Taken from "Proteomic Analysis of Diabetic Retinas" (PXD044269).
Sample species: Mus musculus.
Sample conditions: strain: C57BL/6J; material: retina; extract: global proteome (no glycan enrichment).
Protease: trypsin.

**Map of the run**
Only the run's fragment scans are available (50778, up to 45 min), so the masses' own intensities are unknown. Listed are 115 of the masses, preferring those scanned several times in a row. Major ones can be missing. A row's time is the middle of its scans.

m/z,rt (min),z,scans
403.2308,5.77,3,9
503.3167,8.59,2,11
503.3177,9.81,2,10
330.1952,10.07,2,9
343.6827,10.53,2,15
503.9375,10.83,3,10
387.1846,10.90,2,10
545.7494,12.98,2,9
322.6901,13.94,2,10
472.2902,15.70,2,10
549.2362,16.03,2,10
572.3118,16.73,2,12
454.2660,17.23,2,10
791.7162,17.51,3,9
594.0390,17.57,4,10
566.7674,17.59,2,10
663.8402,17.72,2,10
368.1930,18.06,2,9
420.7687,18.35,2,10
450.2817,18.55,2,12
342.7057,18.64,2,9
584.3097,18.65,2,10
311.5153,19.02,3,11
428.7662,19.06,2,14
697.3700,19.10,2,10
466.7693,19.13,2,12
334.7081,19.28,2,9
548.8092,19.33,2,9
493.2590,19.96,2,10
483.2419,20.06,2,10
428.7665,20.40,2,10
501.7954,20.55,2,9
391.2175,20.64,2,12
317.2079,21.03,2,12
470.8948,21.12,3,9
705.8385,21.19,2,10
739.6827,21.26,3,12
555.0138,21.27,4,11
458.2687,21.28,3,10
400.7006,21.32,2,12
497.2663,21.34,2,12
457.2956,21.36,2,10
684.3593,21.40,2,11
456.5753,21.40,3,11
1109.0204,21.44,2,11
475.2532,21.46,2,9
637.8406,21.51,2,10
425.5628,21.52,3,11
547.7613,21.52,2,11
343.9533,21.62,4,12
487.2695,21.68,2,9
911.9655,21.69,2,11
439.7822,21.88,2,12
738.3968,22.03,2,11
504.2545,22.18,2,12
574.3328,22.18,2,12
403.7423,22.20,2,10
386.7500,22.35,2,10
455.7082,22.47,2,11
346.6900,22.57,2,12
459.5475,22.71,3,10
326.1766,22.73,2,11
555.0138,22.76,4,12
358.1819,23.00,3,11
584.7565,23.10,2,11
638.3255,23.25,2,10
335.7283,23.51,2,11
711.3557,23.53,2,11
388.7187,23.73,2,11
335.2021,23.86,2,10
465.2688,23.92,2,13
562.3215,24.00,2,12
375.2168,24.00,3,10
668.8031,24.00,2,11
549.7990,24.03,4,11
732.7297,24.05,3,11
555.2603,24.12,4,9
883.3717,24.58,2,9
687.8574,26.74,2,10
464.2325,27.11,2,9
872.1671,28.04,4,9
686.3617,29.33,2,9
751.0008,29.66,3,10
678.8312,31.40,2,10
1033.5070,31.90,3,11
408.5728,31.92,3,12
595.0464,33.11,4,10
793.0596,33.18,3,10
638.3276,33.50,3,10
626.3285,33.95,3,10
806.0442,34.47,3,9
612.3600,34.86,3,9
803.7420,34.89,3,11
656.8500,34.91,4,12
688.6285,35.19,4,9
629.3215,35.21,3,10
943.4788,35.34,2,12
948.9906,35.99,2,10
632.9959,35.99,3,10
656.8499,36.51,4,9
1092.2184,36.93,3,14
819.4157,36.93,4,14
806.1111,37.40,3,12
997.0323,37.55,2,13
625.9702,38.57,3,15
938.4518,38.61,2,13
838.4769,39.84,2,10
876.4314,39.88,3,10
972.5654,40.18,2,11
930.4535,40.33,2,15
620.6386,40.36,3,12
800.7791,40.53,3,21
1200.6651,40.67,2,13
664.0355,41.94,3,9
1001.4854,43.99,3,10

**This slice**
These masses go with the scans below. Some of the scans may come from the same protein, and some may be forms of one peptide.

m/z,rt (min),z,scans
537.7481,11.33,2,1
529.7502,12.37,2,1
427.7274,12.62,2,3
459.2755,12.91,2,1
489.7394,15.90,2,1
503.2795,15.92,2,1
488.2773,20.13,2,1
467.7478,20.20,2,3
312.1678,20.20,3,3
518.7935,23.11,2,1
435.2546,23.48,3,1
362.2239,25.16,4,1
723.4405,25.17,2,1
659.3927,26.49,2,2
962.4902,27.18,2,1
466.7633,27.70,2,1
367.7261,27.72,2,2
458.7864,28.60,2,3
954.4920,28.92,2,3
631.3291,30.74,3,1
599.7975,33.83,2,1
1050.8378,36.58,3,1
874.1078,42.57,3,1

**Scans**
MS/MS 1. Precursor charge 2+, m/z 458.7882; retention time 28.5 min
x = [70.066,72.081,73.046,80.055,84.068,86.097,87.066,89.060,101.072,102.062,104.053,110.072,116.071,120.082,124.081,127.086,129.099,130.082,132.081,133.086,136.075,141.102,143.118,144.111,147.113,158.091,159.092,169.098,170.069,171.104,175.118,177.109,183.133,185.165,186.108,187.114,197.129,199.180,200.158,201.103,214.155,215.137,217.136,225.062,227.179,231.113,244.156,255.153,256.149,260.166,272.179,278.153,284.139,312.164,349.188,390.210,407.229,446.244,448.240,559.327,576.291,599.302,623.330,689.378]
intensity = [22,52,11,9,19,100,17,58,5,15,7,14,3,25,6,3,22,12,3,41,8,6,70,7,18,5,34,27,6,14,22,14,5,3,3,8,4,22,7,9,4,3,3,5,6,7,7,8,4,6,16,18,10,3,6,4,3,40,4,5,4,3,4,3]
Ion assignments: none made
Call: no confident match

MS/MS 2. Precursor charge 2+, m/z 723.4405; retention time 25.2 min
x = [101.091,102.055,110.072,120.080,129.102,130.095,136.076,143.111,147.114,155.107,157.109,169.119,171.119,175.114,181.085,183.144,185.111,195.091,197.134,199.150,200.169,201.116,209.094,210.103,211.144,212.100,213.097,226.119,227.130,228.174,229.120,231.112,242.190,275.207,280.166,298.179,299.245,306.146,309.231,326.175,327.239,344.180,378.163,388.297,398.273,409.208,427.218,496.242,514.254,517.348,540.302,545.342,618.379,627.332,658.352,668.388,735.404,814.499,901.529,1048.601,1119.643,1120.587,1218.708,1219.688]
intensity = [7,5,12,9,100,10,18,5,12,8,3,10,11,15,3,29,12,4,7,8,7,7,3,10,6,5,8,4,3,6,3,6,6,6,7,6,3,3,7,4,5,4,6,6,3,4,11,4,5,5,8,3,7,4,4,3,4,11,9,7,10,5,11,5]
Ion assignments: 147.114: y1+; 275.207: y2+; 388.297: y3+; 618.379: y5+; 814.499: y7+; 901.529: y8+; 1048.601: y9+; 1119.643: y10+; 1218.708: y11+; 228.174: b2+; 327.239: b3+; 398.273: b4+; 545.342: b5+; 129.102: y1-H2O+; 211.144: b2-NH3+; 309.231: b3-H2O+; 299.245: a3+; 517.348: a5+; 306.146: AFS internal; 344.180: TEL internal; 427.218: PVTE internal; 540.302: PVTEL internal; 102.055: E immonium; 120.080: F immonium
Call: KVVAFSPVTELKK (99%)
Protein: ATP-dependent 6-phosphofructokinase, liver type (Pfkl, P12382)

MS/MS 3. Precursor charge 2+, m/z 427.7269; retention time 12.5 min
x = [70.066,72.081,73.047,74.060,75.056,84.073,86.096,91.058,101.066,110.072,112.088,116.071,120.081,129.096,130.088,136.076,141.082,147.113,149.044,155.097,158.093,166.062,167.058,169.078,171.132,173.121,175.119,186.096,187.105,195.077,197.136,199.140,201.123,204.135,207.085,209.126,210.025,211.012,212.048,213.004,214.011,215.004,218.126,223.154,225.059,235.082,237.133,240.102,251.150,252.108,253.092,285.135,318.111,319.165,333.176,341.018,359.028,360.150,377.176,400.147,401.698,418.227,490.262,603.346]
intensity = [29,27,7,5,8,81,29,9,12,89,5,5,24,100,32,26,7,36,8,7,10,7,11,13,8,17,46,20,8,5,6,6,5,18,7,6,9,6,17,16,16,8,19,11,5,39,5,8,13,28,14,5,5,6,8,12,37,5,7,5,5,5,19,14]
Ion assignments: 175.119: y1+; 377.176: y3+; 490.262: y4+; 603.346: y5+; 252.108: b2+; 158.093: y1-NH3+; 360.150: y3-NH3+; 235.082: b2-NH3+; 86.096: L/I immonium; 110.072: H immonium; 112.088: R-NH3 immonium
Call: NHIISDR (98%)
Protein: Cullin-4A (Cul4a, Q3TCH7)

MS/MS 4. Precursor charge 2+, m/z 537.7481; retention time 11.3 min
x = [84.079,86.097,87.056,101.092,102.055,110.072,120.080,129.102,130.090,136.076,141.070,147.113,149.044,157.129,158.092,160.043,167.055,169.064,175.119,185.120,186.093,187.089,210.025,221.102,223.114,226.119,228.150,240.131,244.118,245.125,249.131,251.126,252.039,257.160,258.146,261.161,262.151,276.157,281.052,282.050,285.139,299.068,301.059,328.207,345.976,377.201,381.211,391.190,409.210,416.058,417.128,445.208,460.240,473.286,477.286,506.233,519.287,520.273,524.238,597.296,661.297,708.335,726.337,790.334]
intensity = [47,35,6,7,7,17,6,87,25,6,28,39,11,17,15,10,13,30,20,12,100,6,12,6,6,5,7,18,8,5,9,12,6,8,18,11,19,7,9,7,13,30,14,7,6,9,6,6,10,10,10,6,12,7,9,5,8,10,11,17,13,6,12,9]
Ion assignments: 147.113: y1+; 276.157: y2+; 377.201: y3+; 524.238: y4+; 661.297: y5+; 790.334: y6+; 445.208: y7++; 129.102: y1-H2O+; 258.146: y2-H2O+; 460.240: y4-CH4SO+; 597.296: y5-CH4SO+; 726.337: y6-CH4SO+; 158.092: a2+; 257.160: a3+; 84.079: K-NH3 immonium; 87.056: N immonium; 102.055: E immonium; 110.072: H immonium
Call: ANVEHM[Oxidation]TEK (99%)
Protein: ATP-dependent 6-phosphofructokinase, liver type (Pfkl, P12382)

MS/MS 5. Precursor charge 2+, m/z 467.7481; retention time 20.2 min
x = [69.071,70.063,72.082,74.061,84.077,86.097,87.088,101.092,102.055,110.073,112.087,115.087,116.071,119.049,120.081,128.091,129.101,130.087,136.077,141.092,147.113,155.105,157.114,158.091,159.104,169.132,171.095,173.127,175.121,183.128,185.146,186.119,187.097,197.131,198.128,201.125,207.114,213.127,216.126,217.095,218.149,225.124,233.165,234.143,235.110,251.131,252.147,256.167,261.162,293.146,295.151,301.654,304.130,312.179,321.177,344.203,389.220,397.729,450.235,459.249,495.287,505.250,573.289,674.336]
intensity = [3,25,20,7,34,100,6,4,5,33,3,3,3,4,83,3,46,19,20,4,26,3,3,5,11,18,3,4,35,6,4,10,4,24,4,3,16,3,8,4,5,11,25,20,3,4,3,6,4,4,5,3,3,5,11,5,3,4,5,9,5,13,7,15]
Ion assignments: 175.121: y1+; 312.179: y2+; 459.249: y3+; 573.289: y4+; 674.336: y5+; 261.162: b2+; 158.091: y1-NH3+; 295.151: y2-NH3+; 344.203: b3-H2O+; 233.165: a2+; 74.061: T immonium; 86.097: L/I immonium; 110.073: H immonium; 112.087: R-NH3 immonium; 120.081: F immonium
Call: LFTNFHR (99%)
Protein: Phosphatidylinositol transfer protein alpha isoform (Pitpna, P53810)

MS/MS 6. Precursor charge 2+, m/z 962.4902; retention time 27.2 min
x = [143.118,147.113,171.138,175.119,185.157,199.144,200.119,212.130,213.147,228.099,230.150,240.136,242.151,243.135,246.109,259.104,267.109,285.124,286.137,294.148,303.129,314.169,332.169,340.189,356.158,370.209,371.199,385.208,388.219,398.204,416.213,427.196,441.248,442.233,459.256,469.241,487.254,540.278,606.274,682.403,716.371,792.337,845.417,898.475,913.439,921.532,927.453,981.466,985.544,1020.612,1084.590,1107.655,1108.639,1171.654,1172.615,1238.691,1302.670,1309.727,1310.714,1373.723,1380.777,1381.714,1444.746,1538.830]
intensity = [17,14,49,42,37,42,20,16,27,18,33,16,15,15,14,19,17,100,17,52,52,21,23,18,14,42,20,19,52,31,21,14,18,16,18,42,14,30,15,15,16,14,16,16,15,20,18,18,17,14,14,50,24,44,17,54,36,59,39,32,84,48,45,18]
Ion assignments: 147.113: y1+; 294.148: y2+; 246.109: b3+; 303.129: b4+; 416.213: b5+; 487.254: b6+; 230.150: y2-CH4SO+; 1373.723: y12-CH4SO+; 228.099: b3-H2O+; 285.124: b4-H2O+; 398.204: b5-H2O+; 469.241: b6-H2O+; 540.278: b7-H2O+; 388.219: a5+; 459.256: a6+; 242.151: GIA internal; 340.189: PEL internal
Call: SGTGIAAM[Oxidation]SVMRPELIM[Oxidation]K (70%) / SGTGIAAMSVM[Oxidation]RPELIM[Oxidation]K (20%)
Protein: V-type proton ATPase 16 kDa proteolipid subunit c (Atp6v0c, P63082)

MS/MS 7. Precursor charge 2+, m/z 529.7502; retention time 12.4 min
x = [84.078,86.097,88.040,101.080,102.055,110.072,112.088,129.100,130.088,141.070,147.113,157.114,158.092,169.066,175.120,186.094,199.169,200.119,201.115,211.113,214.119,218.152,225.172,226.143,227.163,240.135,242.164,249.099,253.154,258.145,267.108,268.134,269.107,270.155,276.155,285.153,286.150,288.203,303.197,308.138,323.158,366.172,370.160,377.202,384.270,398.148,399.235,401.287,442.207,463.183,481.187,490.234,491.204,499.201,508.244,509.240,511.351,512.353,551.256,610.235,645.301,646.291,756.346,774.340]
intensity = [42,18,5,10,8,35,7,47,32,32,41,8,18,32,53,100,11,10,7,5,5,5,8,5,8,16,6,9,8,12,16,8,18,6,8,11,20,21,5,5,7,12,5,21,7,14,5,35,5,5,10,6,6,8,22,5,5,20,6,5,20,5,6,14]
Relative to scan 4, the neutral mass is about 16.00 Da lighter. Recurring here: scan 4's y1+, y2+ and y3+. Shifted by that mass: scan 4's y4+ to 508.244, y5+ to 645.301, y6+ to 774.340.
Ion assignments: 147.113: y1+; 276.155: y2+; 377.202: y3+; 508.244: y4+; 645.301: y5+; 323.158: y5++; 774.340: y6+; 285.153: b3+; 551.256: b5+; 129.100: y1-H2O+; 130.088: y1-NH3+; 258.145: y2-H2O+; 490.234: y4-H2O+; 158.092: a2+; 398.148: EHM internal; 102.055: E immonium; 110.072: H immonium
Call: ANVEHMTEK (99%)
Protein: ATP-dependent 6-phosphofructokinase, liver type (Pfkl, P12382)

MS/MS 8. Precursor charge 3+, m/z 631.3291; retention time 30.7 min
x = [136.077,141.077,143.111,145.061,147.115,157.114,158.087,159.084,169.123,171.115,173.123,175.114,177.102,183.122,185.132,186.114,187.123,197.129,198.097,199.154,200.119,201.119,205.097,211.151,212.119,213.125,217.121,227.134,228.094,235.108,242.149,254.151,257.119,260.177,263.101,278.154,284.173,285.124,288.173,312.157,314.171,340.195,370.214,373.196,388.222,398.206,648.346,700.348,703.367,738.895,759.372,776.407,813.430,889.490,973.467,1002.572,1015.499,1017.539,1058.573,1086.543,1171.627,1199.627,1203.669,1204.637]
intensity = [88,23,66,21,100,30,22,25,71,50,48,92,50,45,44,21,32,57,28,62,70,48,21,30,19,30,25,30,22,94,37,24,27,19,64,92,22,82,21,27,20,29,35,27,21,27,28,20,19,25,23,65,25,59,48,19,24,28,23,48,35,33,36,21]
Ion assignments: 147.115: y1+; 278.154: y2+; 1017.539: y8+; 1203.669: y10+; 703.367: y12++; 738.895: y13++; 145.061: b2+; 228.094: b3-H2O+; 285.124: b4-H2O+; 398.206: b5-H2O+
Call: SGTGIAAMSVMRPELIMK (90%)
Protein: V-type proton ATPase 16 kDa proteolipid subunit c (Atp6v0c, P63082)

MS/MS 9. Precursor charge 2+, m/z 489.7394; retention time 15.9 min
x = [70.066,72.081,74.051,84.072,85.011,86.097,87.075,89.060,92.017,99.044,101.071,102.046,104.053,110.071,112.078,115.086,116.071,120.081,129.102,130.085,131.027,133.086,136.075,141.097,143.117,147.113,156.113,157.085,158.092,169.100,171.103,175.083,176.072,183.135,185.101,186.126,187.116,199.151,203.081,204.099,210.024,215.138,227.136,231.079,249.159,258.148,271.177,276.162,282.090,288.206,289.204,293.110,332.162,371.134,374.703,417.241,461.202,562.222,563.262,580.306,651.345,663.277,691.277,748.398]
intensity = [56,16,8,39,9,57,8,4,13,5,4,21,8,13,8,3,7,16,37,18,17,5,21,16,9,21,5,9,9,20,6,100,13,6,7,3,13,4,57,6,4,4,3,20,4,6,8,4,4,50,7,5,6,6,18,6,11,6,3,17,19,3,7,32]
Ion assignments: 288.206: y2+; 417.241: y3+; 580.306: y4+; 651.345: y5+; 748.398: y6+; 374.703: y6++; 231.079: b2+; 562.222: b5+; 691.277: b6+; 158.092: y1-NH3+; 271.177: y2-NH3+; 663.277: a6+; 332.162: PAY internal; 461.202: PAYE internal; 70.066: P immonium; 86.097: L/I immonium; 104.053: M immonium; 136.075: Y immonium
Call: M[Oxidation]T[Dehydrated]PAYEIR (90%)
Protein: ATP-dependent RNA helicase A (Dhx9, O70133)

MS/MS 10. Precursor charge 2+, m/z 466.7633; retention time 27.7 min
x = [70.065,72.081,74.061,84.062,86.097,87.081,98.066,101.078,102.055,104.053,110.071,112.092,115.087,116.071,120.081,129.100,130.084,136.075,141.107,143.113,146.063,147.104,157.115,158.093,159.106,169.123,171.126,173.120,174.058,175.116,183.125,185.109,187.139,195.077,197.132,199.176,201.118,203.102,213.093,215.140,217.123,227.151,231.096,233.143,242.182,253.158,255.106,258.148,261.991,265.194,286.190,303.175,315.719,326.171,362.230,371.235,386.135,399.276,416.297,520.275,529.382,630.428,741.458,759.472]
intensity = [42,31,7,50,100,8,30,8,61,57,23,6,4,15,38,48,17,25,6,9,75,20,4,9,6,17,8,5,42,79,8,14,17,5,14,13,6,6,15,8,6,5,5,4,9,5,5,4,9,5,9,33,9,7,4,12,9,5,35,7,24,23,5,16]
Ion assignments: 175.116: y1+; 416.297: y3+; 529.382: y4+; 265.194: y4++; 630.428: y5+; 315.719: y5++; 759.472: y6+; 174.058: b1+; 158.093: y1-NH3+; 286.190: y2-NH3+; 399.276: y3-NH3+; 741.458: y6-H2O+; 371.235: y6-H2O++; 386.135: b3-H2O+; 146.063: a1+; 203.102: ET-CO internal; 215.140: TL internal; 231.096: ET internal; 74.061: T immonium; 86.097: L/I immonium; 102.055: E immonium; 104.053: M immonium
Call: [Acetyl]-METLLKR (99%)
Protein: Ketosamine-3-kinase (Fn3krp, Q8K274)

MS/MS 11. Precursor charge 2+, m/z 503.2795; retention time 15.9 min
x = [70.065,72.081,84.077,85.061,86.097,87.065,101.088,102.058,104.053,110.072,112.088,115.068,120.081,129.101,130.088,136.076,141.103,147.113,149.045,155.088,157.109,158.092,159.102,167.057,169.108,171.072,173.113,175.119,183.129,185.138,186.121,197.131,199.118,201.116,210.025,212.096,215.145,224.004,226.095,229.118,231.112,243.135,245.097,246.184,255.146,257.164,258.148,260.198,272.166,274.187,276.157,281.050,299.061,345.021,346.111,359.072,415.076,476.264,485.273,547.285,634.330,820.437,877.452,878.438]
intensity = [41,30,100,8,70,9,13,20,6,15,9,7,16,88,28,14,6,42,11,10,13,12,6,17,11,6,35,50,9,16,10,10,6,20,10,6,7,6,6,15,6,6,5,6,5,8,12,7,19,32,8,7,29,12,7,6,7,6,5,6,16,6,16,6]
Ion assignments: 175.119: y1+; 476.264: y4+; 634.330: y6+; 820.437: y8+; 877.452: y9+; 186.121: b2+; 157.109: y1-H2O+; 158.092: y1-NH3+; 255.146: b3-H2O+; 72.081: V immonium; 86.097: L/I immonium; 104.053: M immonium; 112.088: R-NH3 immonium
Call: KGSVSALMGR (99%)
Protein: Cullin-4A (Cul4a, Q3TCH7)

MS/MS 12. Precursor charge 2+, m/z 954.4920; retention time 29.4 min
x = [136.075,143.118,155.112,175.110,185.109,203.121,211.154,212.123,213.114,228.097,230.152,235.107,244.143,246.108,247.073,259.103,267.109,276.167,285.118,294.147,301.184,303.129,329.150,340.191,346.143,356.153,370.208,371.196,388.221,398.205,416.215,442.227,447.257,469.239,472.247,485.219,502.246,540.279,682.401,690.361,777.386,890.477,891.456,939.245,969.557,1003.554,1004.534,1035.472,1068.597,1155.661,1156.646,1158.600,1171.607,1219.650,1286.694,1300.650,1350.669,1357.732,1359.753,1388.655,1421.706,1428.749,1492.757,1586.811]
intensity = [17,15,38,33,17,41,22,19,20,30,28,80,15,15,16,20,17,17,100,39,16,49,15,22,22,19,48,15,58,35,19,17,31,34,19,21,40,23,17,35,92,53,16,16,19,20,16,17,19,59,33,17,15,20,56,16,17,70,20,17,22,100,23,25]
Ion assignments: 294.147: y2+; 1219.650: y10+; 1350.669: y11+; 1421.706: y12+; 1492.757: y13+; 246.108: b3+; 303.129: b4+; 416.215: b5+; 1388.655: b14+; 969.557: y8-CH4SO+; 1286.694: y11-CH4SO+; 1357.732: y12-CH4SO+; 228.097: b3-H2O+; 285.118: b4-H2O+; 398.205: b5-H2O+; 469.239: b6-H2O+; 540.279: b7-H2O+
Call: SGTGIAAMSVMRPELIM[Oxidation]K (90%)
Protein: V-type proton ATPase 16 kDa proteolipid subunit c (Atp6v0c, P63082)

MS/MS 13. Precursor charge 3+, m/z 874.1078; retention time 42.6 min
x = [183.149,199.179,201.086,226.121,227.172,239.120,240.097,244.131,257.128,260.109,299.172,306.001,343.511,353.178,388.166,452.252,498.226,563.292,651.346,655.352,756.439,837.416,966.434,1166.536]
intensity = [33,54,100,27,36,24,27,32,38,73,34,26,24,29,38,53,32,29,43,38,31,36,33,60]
Ion assignments: 452.252: y4+; 651.346: y6+; 837.416: y7+; 1166.536: y10+; 201.086: b2+; 563.292: y5-NH3+; 299.172: LQG internal; 388.166: MQQ internal
Call: AEMQQILQGLDKVAEEWAQGTFK (60%) / something else (40%)
Protein: Argininosuccinate lyase (Asl, Q91YI0), if the peptide is right

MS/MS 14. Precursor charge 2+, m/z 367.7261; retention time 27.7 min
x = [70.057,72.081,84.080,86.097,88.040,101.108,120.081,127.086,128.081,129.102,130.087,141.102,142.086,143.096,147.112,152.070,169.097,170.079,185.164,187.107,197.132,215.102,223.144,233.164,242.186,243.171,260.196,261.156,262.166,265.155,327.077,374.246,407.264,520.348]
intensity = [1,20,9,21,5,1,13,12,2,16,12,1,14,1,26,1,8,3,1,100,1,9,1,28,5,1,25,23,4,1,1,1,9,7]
Ion assignments: none made
Call: no reliable match

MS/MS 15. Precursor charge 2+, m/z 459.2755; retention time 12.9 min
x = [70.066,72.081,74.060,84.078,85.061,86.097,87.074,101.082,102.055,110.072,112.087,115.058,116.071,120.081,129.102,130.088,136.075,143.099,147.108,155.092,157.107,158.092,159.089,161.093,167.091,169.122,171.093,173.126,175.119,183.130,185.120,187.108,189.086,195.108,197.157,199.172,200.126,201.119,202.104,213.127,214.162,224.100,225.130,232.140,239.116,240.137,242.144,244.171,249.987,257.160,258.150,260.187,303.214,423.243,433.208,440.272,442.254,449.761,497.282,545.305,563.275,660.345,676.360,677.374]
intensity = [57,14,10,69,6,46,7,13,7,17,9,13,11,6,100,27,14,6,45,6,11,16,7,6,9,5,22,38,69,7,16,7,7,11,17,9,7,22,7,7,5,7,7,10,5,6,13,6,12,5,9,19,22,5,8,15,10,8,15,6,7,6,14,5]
Ion assignments: 175.119: y1+; 232.140: y2+; 563.275: y5+; 676.360: y6+; 157.107: y1-H2O+; 158.092: y1-NH3+; 74.060: T immonium; 86.097: L/I immonium; 102.055: E immonium; 112.087: R-NH3 immonium
Call: KILTTEGR (70%) / something else (30%)
Protein: ATP-dependent RNA helicase A (Dhx9, O70133), if the peptide is right

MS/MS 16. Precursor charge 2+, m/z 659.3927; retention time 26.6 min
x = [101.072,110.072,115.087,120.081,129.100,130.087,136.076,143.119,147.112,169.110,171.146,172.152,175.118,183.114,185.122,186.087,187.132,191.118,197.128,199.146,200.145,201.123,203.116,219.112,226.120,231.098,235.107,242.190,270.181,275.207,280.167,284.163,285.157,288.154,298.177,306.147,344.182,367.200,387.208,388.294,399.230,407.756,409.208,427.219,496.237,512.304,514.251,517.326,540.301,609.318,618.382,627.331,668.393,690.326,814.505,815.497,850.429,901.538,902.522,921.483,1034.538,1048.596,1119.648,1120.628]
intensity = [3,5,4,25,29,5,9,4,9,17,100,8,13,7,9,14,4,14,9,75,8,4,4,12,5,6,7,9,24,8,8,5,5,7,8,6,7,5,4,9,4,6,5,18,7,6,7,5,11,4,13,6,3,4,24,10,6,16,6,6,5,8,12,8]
Relative to scan 2, the neutral mass is about 128.10 Da lighter. The peaks in common include that scan's y1+, y2+, y3+, y5+, y7+, y8+, y9+ and y10+. Moved by the same mass: that scan's b3+ to 199.146 (b2+ here), b4+ to 270.181 (b3+ here).
Ion assignments: 147.112: y1+; 275.207: y2+; 388.294: y3+; 517.326: y4+; 618.382: y5+; 814.505: y7+; 407.756: y7++; 901.538: y8+; 1048.596: y9+; 1119.648: y10+; 199.146: b2+; 270.181: b3+; 130.087: y1-NH3+; 171.146: a2+; 242.190: a3+; 183.114: VT-H2O internal; 191.118: AF-CO internal; 197.128: PV internal; 201.123: VT internal; 219.112: AF internal; 231.098: TE internal; 235.107: FS internal; 280.167: PVT-H2O internal; 284.163: SPV internal; 298.177: PVT internal; 306.147: AFS internal; 344.182: TEL internal; 427.219: PVTE internal; 540.301: PVTEL internal; 120.081: F immonium; 172.152: a2+ isotope
Call: VVAFSPVTELKK (99%)
Protein: ATP-dependent 6-phosphofructokinase, liver type (Pfkl, P12382)

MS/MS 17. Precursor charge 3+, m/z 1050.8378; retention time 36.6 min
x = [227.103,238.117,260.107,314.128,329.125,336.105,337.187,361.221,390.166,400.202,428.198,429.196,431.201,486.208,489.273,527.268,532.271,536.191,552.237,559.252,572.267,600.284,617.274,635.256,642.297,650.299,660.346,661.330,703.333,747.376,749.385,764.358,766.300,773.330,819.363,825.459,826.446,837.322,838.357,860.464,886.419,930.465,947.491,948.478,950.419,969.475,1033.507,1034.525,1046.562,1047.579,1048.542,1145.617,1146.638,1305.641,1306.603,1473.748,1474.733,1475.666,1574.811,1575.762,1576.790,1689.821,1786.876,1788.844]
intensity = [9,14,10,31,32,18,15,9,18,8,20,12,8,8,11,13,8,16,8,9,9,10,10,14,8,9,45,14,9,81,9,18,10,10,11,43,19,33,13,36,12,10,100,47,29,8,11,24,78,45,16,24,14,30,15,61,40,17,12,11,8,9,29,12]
Ion assignments: 361.221: y3+; 489.273: y4+; 660.346: y6+; 747.376: y7+; 860.464: y8+; 947.491: y9+; 1046.562: y10+; 1145.617: y11+; 1305.641: y12+; 1473.748: y14+; 1574.811: y15+; 1689.821: y16+; 1786.876: y17+; 336.105: b3+; 536.191: b5+; 635.256: b6+; 766.300: b7+; 837.322: b8+; 950.419: b9+; 930.465: y9-NH3+; 773.330: b8-CH4SO+; 886.419: b9-CH4SO+; 1575.762: precursor++; 260.107: C[Carbamidomethyl]V internal; 428.198: PAC[Carbamidomethyl]V internal; 527.268: PAC[Carbamidomethyl]VV internal
Call: MGM[Oxidation]EAVMALLEATPDTPAC[Carbamidomethyl]VVSLSGNQSVR (75%) / M[Oxidation]GMEAVMALLEATPDTPAC[Carbamidomethyl]VVSLSGNQSVR (20%)
Protein: ATP-dependent 6-phosphofructokinase, liver type (Pfkl, P12382)

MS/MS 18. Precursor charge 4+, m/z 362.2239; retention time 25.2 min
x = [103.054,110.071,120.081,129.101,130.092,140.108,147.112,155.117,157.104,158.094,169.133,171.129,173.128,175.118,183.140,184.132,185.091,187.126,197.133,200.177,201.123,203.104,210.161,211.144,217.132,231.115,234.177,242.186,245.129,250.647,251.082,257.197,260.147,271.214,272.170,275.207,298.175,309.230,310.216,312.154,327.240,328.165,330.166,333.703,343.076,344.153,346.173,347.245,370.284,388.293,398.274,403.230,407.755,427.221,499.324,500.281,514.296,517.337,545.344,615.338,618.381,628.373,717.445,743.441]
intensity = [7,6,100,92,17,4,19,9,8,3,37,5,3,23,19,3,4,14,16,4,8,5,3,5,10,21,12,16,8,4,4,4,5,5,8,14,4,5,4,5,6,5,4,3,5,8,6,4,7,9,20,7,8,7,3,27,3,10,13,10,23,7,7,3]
Same neutral mass as scan 2, in a different charge state and at about the same time. Recurring here: that scan's b3+, b4+, b5+, y1+, y2+, y3+ and y5+.
Ion assignments: 147.112: y1+; 275.207: y2+; 388.293: y3+; 517.337: y4+; 618.381: y5+; 717.445: y6+; 407.755: y7++; 272.170: y7+++; 327.240: b3+; 398.274: b4+; 545.344: b5+; 129.101: y1-H2O+; 257.197: y2-H2O+; 370.284: y3-H2O+; 499.324: y4-H2O+; 210.161: b2-H2O+; 211.144: b2-NH3+; 309.230: b3-H2O+; 310.216: b3-NH3+; 155.117: b3-H2O++; 200.177: a2+; 298.175: PVT internal; 312.154: VTE-H2O internal; 330.166: VTE internal; 427.221: PVTE internal; 120.081: F immonium
Call: KVVAFSPVTELKK (99%)
Protein: ATP-dependent 6-phosphofructokinase, liver type (Pfkl, P12382)

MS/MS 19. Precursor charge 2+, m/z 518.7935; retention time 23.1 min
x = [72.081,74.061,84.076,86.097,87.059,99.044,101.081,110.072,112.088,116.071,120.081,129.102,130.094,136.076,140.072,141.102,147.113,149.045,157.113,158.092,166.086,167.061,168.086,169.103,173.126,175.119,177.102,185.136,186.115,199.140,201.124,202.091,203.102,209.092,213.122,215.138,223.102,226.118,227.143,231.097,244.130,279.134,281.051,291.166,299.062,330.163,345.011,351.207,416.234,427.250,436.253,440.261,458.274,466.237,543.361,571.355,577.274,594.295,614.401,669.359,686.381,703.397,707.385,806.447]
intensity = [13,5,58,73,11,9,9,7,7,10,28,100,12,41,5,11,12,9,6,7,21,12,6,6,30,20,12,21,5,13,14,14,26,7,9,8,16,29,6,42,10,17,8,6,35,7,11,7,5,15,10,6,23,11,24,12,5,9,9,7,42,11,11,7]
Ion assignments: 166.086: y1+; 351.207: y3+; 458.274: b4+; 571.355: b5+; 686.381: b6+; 436.253: b8++; 440.261: b4-H2O+; 669.359: b6-NH3+; 427.250: b8-H2O++; 543.361: a5+; 74.061: T immonium; 86.097: L/I immonium; 112.088: R-NH3 immonium; 120.081: F immonium
Call: RTLSIDKGF (99%)
Protein: ATP-dependent 6-phosphofructokinase, liver type (Pfkl, P12382)

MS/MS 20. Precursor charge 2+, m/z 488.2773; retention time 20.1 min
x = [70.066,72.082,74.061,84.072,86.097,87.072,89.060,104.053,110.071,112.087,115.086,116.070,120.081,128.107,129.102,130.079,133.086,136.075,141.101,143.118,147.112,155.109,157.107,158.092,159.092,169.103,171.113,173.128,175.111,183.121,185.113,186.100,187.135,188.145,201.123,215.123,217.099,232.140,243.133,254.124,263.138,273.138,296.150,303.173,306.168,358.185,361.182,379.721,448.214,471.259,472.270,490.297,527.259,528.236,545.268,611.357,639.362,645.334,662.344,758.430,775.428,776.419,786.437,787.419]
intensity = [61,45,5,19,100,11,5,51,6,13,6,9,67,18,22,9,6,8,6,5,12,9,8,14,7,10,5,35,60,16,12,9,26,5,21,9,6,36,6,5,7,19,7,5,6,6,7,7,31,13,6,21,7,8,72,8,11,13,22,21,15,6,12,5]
Ion assignments: 490.297: y4+; 662.344: y6+; 775.428: y7+; 201.123: b2+; 157.107: y1-H2O+; 158.092: y1-NH3+; 173.128: a2+; 72.082: V immonium; 74.061: T immonium; 86.097: L/I immonium; 112.087: R-NH3 immonium
Call: VTLGDTLTR (90%)
Protein: Apoptotic chromatin condensation inducer in the nucleus (Acin1, Q9JIX8)
Looks chimeric with: LSNRPAFMPSEGR, charge 3, m/z 487.91; its peaks: 232.140: y2+; 361.182: y3+; 448.214: y4+; 545.268: y5+; 639.362: b6+

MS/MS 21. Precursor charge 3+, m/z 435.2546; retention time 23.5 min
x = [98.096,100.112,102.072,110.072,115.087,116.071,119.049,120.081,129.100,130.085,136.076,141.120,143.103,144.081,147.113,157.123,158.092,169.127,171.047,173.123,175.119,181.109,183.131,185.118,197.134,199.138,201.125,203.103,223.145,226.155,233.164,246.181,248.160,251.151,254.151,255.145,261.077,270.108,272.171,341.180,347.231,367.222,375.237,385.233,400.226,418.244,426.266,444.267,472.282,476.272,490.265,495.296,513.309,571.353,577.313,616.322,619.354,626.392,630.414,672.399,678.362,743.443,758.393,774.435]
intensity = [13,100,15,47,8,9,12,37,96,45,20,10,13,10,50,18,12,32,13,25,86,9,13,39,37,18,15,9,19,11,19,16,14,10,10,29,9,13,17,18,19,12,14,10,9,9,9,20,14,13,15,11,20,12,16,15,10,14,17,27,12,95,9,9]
Ion assignments: 147.113: y1+; 347.231: y3+; 476.272: y4+; 577.313: y5+; 678.362: y6+; 226.155: b2+; 426.266: b4+; 513.309: b5+; 626.392: b6+; 130.085: y1-NH3+; 774.435: y7-NH3+; 495.296: b5-H2O+
Call: KPSISITTESLK (99%)
Protein: Apoptotic chromatin condensation inducer in the nucleus (Acin1, Q9JIX8)

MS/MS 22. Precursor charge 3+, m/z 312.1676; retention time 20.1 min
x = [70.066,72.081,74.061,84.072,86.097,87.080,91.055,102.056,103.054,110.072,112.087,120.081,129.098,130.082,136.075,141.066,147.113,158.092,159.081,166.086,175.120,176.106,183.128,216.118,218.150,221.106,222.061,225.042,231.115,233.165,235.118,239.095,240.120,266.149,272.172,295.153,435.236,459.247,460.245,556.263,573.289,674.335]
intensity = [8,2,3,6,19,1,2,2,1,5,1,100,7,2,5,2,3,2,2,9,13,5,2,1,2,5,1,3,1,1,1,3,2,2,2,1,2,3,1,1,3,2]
Same neutral mass as scan 5, in a different charge state and at about the same time. Shared peaks include that scan's y1+, y3+, y4+ and y5+.
Ion assignments: 175.120: y1+; 459.247: y3+; 573.289: y4+; 674.335: y5+; 158.092: y1-NH3+; 295.153: y2-NH3+; 556.263: y4-NH3+; 233.165: a2+; 74.061: T immonium; 86.097: L/I immonium; 110.072: H immonium; 112.087: R-NH3 immonium; 120.081: F immonium
Call: LFTNFHR (98%)
Protein: Phosphatidylinositol transfer protein alpha isoform (Pitpna, P53810)

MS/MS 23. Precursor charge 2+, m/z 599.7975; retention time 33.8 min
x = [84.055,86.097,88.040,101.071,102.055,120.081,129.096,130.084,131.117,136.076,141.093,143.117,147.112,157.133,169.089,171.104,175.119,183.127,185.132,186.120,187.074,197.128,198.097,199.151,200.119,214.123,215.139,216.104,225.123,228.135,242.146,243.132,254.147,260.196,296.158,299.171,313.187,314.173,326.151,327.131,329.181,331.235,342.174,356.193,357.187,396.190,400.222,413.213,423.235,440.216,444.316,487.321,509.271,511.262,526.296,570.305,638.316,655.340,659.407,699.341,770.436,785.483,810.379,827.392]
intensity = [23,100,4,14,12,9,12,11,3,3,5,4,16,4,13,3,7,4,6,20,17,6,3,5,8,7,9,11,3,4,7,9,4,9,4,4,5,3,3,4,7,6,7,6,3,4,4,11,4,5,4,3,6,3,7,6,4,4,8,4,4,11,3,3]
Ion assignments: 175.119: y1+; 423.235: y3+; 570.305: y4+; 699.341: y5+; 810.379: y6-NH3+; 396.190: FTF internal; 86.097: L/I immonium; 101.071: Q immonium; 102.055: E immonium; 120.081: F immonium
Call: [Gln->pyro-Glu]-QFIQEFTFR (99%)
Protein: Trafficking protein particle complex 8 (Trappc8, A0A286YCX6)

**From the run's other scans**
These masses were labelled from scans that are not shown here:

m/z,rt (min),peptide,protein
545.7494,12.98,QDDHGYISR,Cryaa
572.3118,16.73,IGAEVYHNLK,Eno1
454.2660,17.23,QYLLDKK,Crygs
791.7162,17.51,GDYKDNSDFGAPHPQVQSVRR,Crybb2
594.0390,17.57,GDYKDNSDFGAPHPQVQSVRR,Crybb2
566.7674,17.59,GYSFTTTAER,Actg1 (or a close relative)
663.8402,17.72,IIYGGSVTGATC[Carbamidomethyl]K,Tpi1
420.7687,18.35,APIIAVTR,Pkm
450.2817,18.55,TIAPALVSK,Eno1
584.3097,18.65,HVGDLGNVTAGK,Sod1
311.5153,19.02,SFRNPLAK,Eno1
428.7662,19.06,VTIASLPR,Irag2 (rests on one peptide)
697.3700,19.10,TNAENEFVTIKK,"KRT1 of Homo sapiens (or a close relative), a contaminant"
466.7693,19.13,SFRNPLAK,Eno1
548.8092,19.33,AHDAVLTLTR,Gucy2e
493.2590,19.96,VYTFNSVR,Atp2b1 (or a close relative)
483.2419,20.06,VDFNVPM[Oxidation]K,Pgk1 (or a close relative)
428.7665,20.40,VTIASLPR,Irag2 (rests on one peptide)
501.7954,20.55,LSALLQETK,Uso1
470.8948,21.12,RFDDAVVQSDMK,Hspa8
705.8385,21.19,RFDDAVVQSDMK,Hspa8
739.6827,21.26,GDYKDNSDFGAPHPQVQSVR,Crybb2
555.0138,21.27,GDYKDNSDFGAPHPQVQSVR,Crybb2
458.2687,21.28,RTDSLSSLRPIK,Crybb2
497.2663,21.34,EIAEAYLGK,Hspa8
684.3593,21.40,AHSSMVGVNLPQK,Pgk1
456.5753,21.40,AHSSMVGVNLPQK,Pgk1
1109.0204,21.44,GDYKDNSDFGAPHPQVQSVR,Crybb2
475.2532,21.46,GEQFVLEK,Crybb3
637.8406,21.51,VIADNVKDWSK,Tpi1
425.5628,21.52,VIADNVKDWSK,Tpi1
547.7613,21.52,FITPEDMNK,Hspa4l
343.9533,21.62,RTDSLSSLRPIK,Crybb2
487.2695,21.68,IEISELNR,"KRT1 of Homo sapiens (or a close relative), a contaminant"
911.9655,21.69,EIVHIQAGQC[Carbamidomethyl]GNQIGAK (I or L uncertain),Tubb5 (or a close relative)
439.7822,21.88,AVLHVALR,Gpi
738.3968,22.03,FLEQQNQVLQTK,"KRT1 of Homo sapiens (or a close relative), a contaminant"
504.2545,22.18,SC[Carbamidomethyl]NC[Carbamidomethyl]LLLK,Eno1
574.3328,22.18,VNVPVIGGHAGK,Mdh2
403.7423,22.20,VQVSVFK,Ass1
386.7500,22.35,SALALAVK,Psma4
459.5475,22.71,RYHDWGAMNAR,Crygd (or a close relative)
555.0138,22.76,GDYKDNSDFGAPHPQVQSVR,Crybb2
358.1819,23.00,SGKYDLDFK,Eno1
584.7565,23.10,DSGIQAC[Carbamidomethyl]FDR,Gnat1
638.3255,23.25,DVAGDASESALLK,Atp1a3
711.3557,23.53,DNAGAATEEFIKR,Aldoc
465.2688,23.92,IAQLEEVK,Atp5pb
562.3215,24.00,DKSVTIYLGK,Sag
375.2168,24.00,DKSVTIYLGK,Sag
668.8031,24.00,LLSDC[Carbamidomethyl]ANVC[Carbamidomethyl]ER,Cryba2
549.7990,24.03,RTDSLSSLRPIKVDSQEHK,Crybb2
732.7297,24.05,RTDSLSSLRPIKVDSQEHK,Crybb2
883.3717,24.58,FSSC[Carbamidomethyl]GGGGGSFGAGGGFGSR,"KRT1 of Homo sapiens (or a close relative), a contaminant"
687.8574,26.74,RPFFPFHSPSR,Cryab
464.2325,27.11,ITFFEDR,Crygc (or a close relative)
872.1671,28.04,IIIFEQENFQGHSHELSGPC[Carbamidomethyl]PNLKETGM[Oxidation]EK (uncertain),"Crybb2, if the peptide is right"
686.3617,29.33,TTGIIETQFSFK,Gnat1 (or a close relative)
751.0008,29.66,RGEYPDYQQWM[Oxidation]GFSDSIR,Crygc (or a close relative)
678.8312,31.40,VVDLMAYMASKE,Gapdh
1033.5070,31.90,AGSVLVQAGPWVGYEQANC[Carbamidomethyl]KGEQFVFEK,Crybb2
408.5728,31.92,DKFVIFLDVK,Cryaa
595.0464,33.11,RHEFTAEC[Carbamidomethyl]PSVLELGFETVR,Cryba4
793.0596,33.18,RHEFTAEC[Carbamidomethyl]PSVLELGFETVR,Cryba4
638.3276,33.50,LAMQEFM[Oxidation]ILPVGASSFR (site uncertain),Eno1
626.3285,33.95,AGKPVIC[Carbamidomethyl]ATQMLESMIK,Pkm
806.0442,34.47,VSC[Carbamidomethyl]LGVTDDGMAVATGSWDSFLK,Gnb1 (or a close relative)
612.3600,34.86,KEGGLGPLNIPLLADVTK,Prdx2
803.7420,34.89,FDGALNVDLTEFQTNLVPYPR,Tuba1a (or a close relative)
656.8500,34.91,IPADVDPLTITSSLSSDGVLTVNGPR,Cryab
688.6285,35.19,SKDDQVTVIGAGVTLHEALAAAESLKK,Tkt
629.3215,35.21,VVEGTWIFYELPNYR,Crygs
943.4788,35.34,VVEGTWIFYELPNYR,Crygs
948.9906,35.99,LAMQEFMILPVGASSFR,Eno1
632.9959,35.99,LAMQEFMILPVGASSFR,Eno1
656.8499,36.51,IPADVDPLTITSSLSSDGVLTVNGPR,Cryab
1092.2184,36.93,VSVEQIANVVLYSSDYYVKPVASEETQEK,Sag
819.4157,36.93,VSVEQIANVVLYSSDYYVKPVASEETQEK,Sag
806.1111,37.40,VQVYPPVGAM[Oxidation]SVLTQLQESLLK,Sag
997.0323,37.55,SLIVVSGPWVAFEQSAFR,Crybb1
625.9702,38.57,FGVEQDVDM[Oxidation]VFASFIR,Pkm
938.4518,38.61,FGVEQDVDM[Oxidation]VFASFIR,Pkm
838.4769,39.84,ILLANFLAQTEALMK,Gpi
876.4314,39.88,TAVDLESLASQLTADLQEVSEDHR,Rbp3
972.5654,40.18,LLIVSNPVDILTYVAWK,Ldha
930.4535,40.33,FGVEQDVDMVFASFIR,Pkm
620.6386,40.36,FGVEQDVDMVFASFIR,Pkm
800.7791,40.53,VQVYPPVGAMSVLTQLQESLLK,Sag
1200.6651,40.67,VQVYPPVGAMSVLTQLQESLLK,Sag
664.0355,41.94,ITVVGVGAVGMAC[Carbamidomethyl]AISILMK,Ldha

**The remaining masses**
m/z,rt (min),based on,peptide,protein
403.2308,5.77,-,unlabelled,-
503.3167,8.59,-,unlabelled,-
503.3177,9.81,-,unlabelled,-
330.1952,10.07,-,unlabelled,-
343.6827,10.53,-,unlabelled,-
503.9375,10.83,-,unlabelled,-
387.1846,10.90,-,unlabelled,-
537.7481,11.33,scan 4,ANVEHM[Oxidation]TEK,Pfkl
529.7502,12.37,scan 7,ANVEHMTEK,Pfkl
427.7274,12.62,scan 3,NHIISDR,Cul4a
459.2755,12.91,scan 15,KILTTEGR (uncertain),"Dhx9, if the peptide is right"
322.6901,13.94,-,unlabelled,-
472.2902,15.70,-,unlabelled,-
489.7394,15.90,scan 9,M[Oxidation]T[Dehydrated]PAYEIR,Dhx9
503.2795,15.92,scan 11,KGSVSALMGR,Cul4a
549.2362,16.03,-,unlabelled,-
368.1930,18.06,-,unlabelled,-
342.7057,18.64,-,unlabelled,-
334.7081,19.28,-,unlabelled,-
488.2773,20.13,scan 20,VTLGDTLTR,Acin1
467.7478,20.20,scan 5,LFTNFHR,Pitpna
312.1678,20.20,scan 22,LFTNFHR,Pitpna
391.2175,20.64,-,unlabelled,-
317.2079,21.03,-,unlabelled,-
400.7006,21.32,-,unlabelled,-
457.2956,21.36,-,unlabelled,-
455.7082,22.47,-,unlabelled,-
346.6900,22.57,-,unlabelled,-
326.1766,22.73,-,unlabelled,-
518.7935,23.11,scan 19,RTLSIDKGF,Pfkl
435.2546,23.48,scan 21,KPSISITTESLK,Acin1
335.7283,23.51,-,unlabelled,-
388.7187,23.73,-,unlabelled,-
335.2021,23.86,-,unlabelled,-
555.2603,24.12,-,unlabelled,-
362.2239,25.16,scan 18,KVVAFSPVTELKK,Pfkl
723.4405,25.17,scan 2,KVVAFSPVTELKK,Pfkl
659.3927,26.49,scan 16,VVAFSPVTELKK,Pfkl
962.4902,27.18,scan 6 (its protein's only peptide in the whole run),SGTGIAAM[Oxidation]SVMRPELIM[Oxidation]K (site uncertain),Atp6v0c (rests on one peptide)
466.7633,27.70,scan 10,[Acetyl]-METLLKR,Fn3krp
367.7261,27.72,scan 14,unlabelled,-
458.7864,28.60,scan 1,unlabelled,-
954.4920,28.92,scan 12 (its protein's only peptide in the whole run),SGTGIAAMSVMRPELIM[Oxidation]K,Atp6v0c (rests on one peptide)
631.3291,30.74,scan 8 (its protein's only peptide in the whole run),SGTGIAAMSVMRPELIMK,Atp6v0c (rests on one peptide)
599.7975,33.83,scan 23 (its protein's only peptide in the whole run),[Gln->pyro-Glu]-QFIQEFTFR,Trappc8 (rests on one peptide)
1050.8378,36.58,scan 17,MGM[Oxidation]EAVMALLEATPDTPAC[Carbamidomethyl]VVSLSGNQSVR (site uncertain),Pfkl
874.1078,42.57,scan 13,AEMQQILQGLDKVAEEWAQGTFK (uncertain),"Asl, if the peptide is right"
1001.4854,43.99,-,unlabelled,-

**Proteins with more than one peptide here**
- Scans 2, 4, 7, 16, 17, 18 and 19: 5 peptides of ATP-dependent 6-phosphofructokinase, liver type (Pfkl, P12382). These scans cover residues 316-345, 606-614, 715-727 and 772-780 of its 780 residues.
- Scans 3 and 11: 2 peptides of Cullin-4A (Cul4a, Q3TCH7). These scans cover residues 8-17 and 180-186 of its 759 residues.
- Scans 20 and 21: 2 peptides of Apoptotic chromatin condensation inducer in the nucleus (Acin1, Q9JIX8). These scans cover residues 861-872 and 970-978 of its 1338 residues.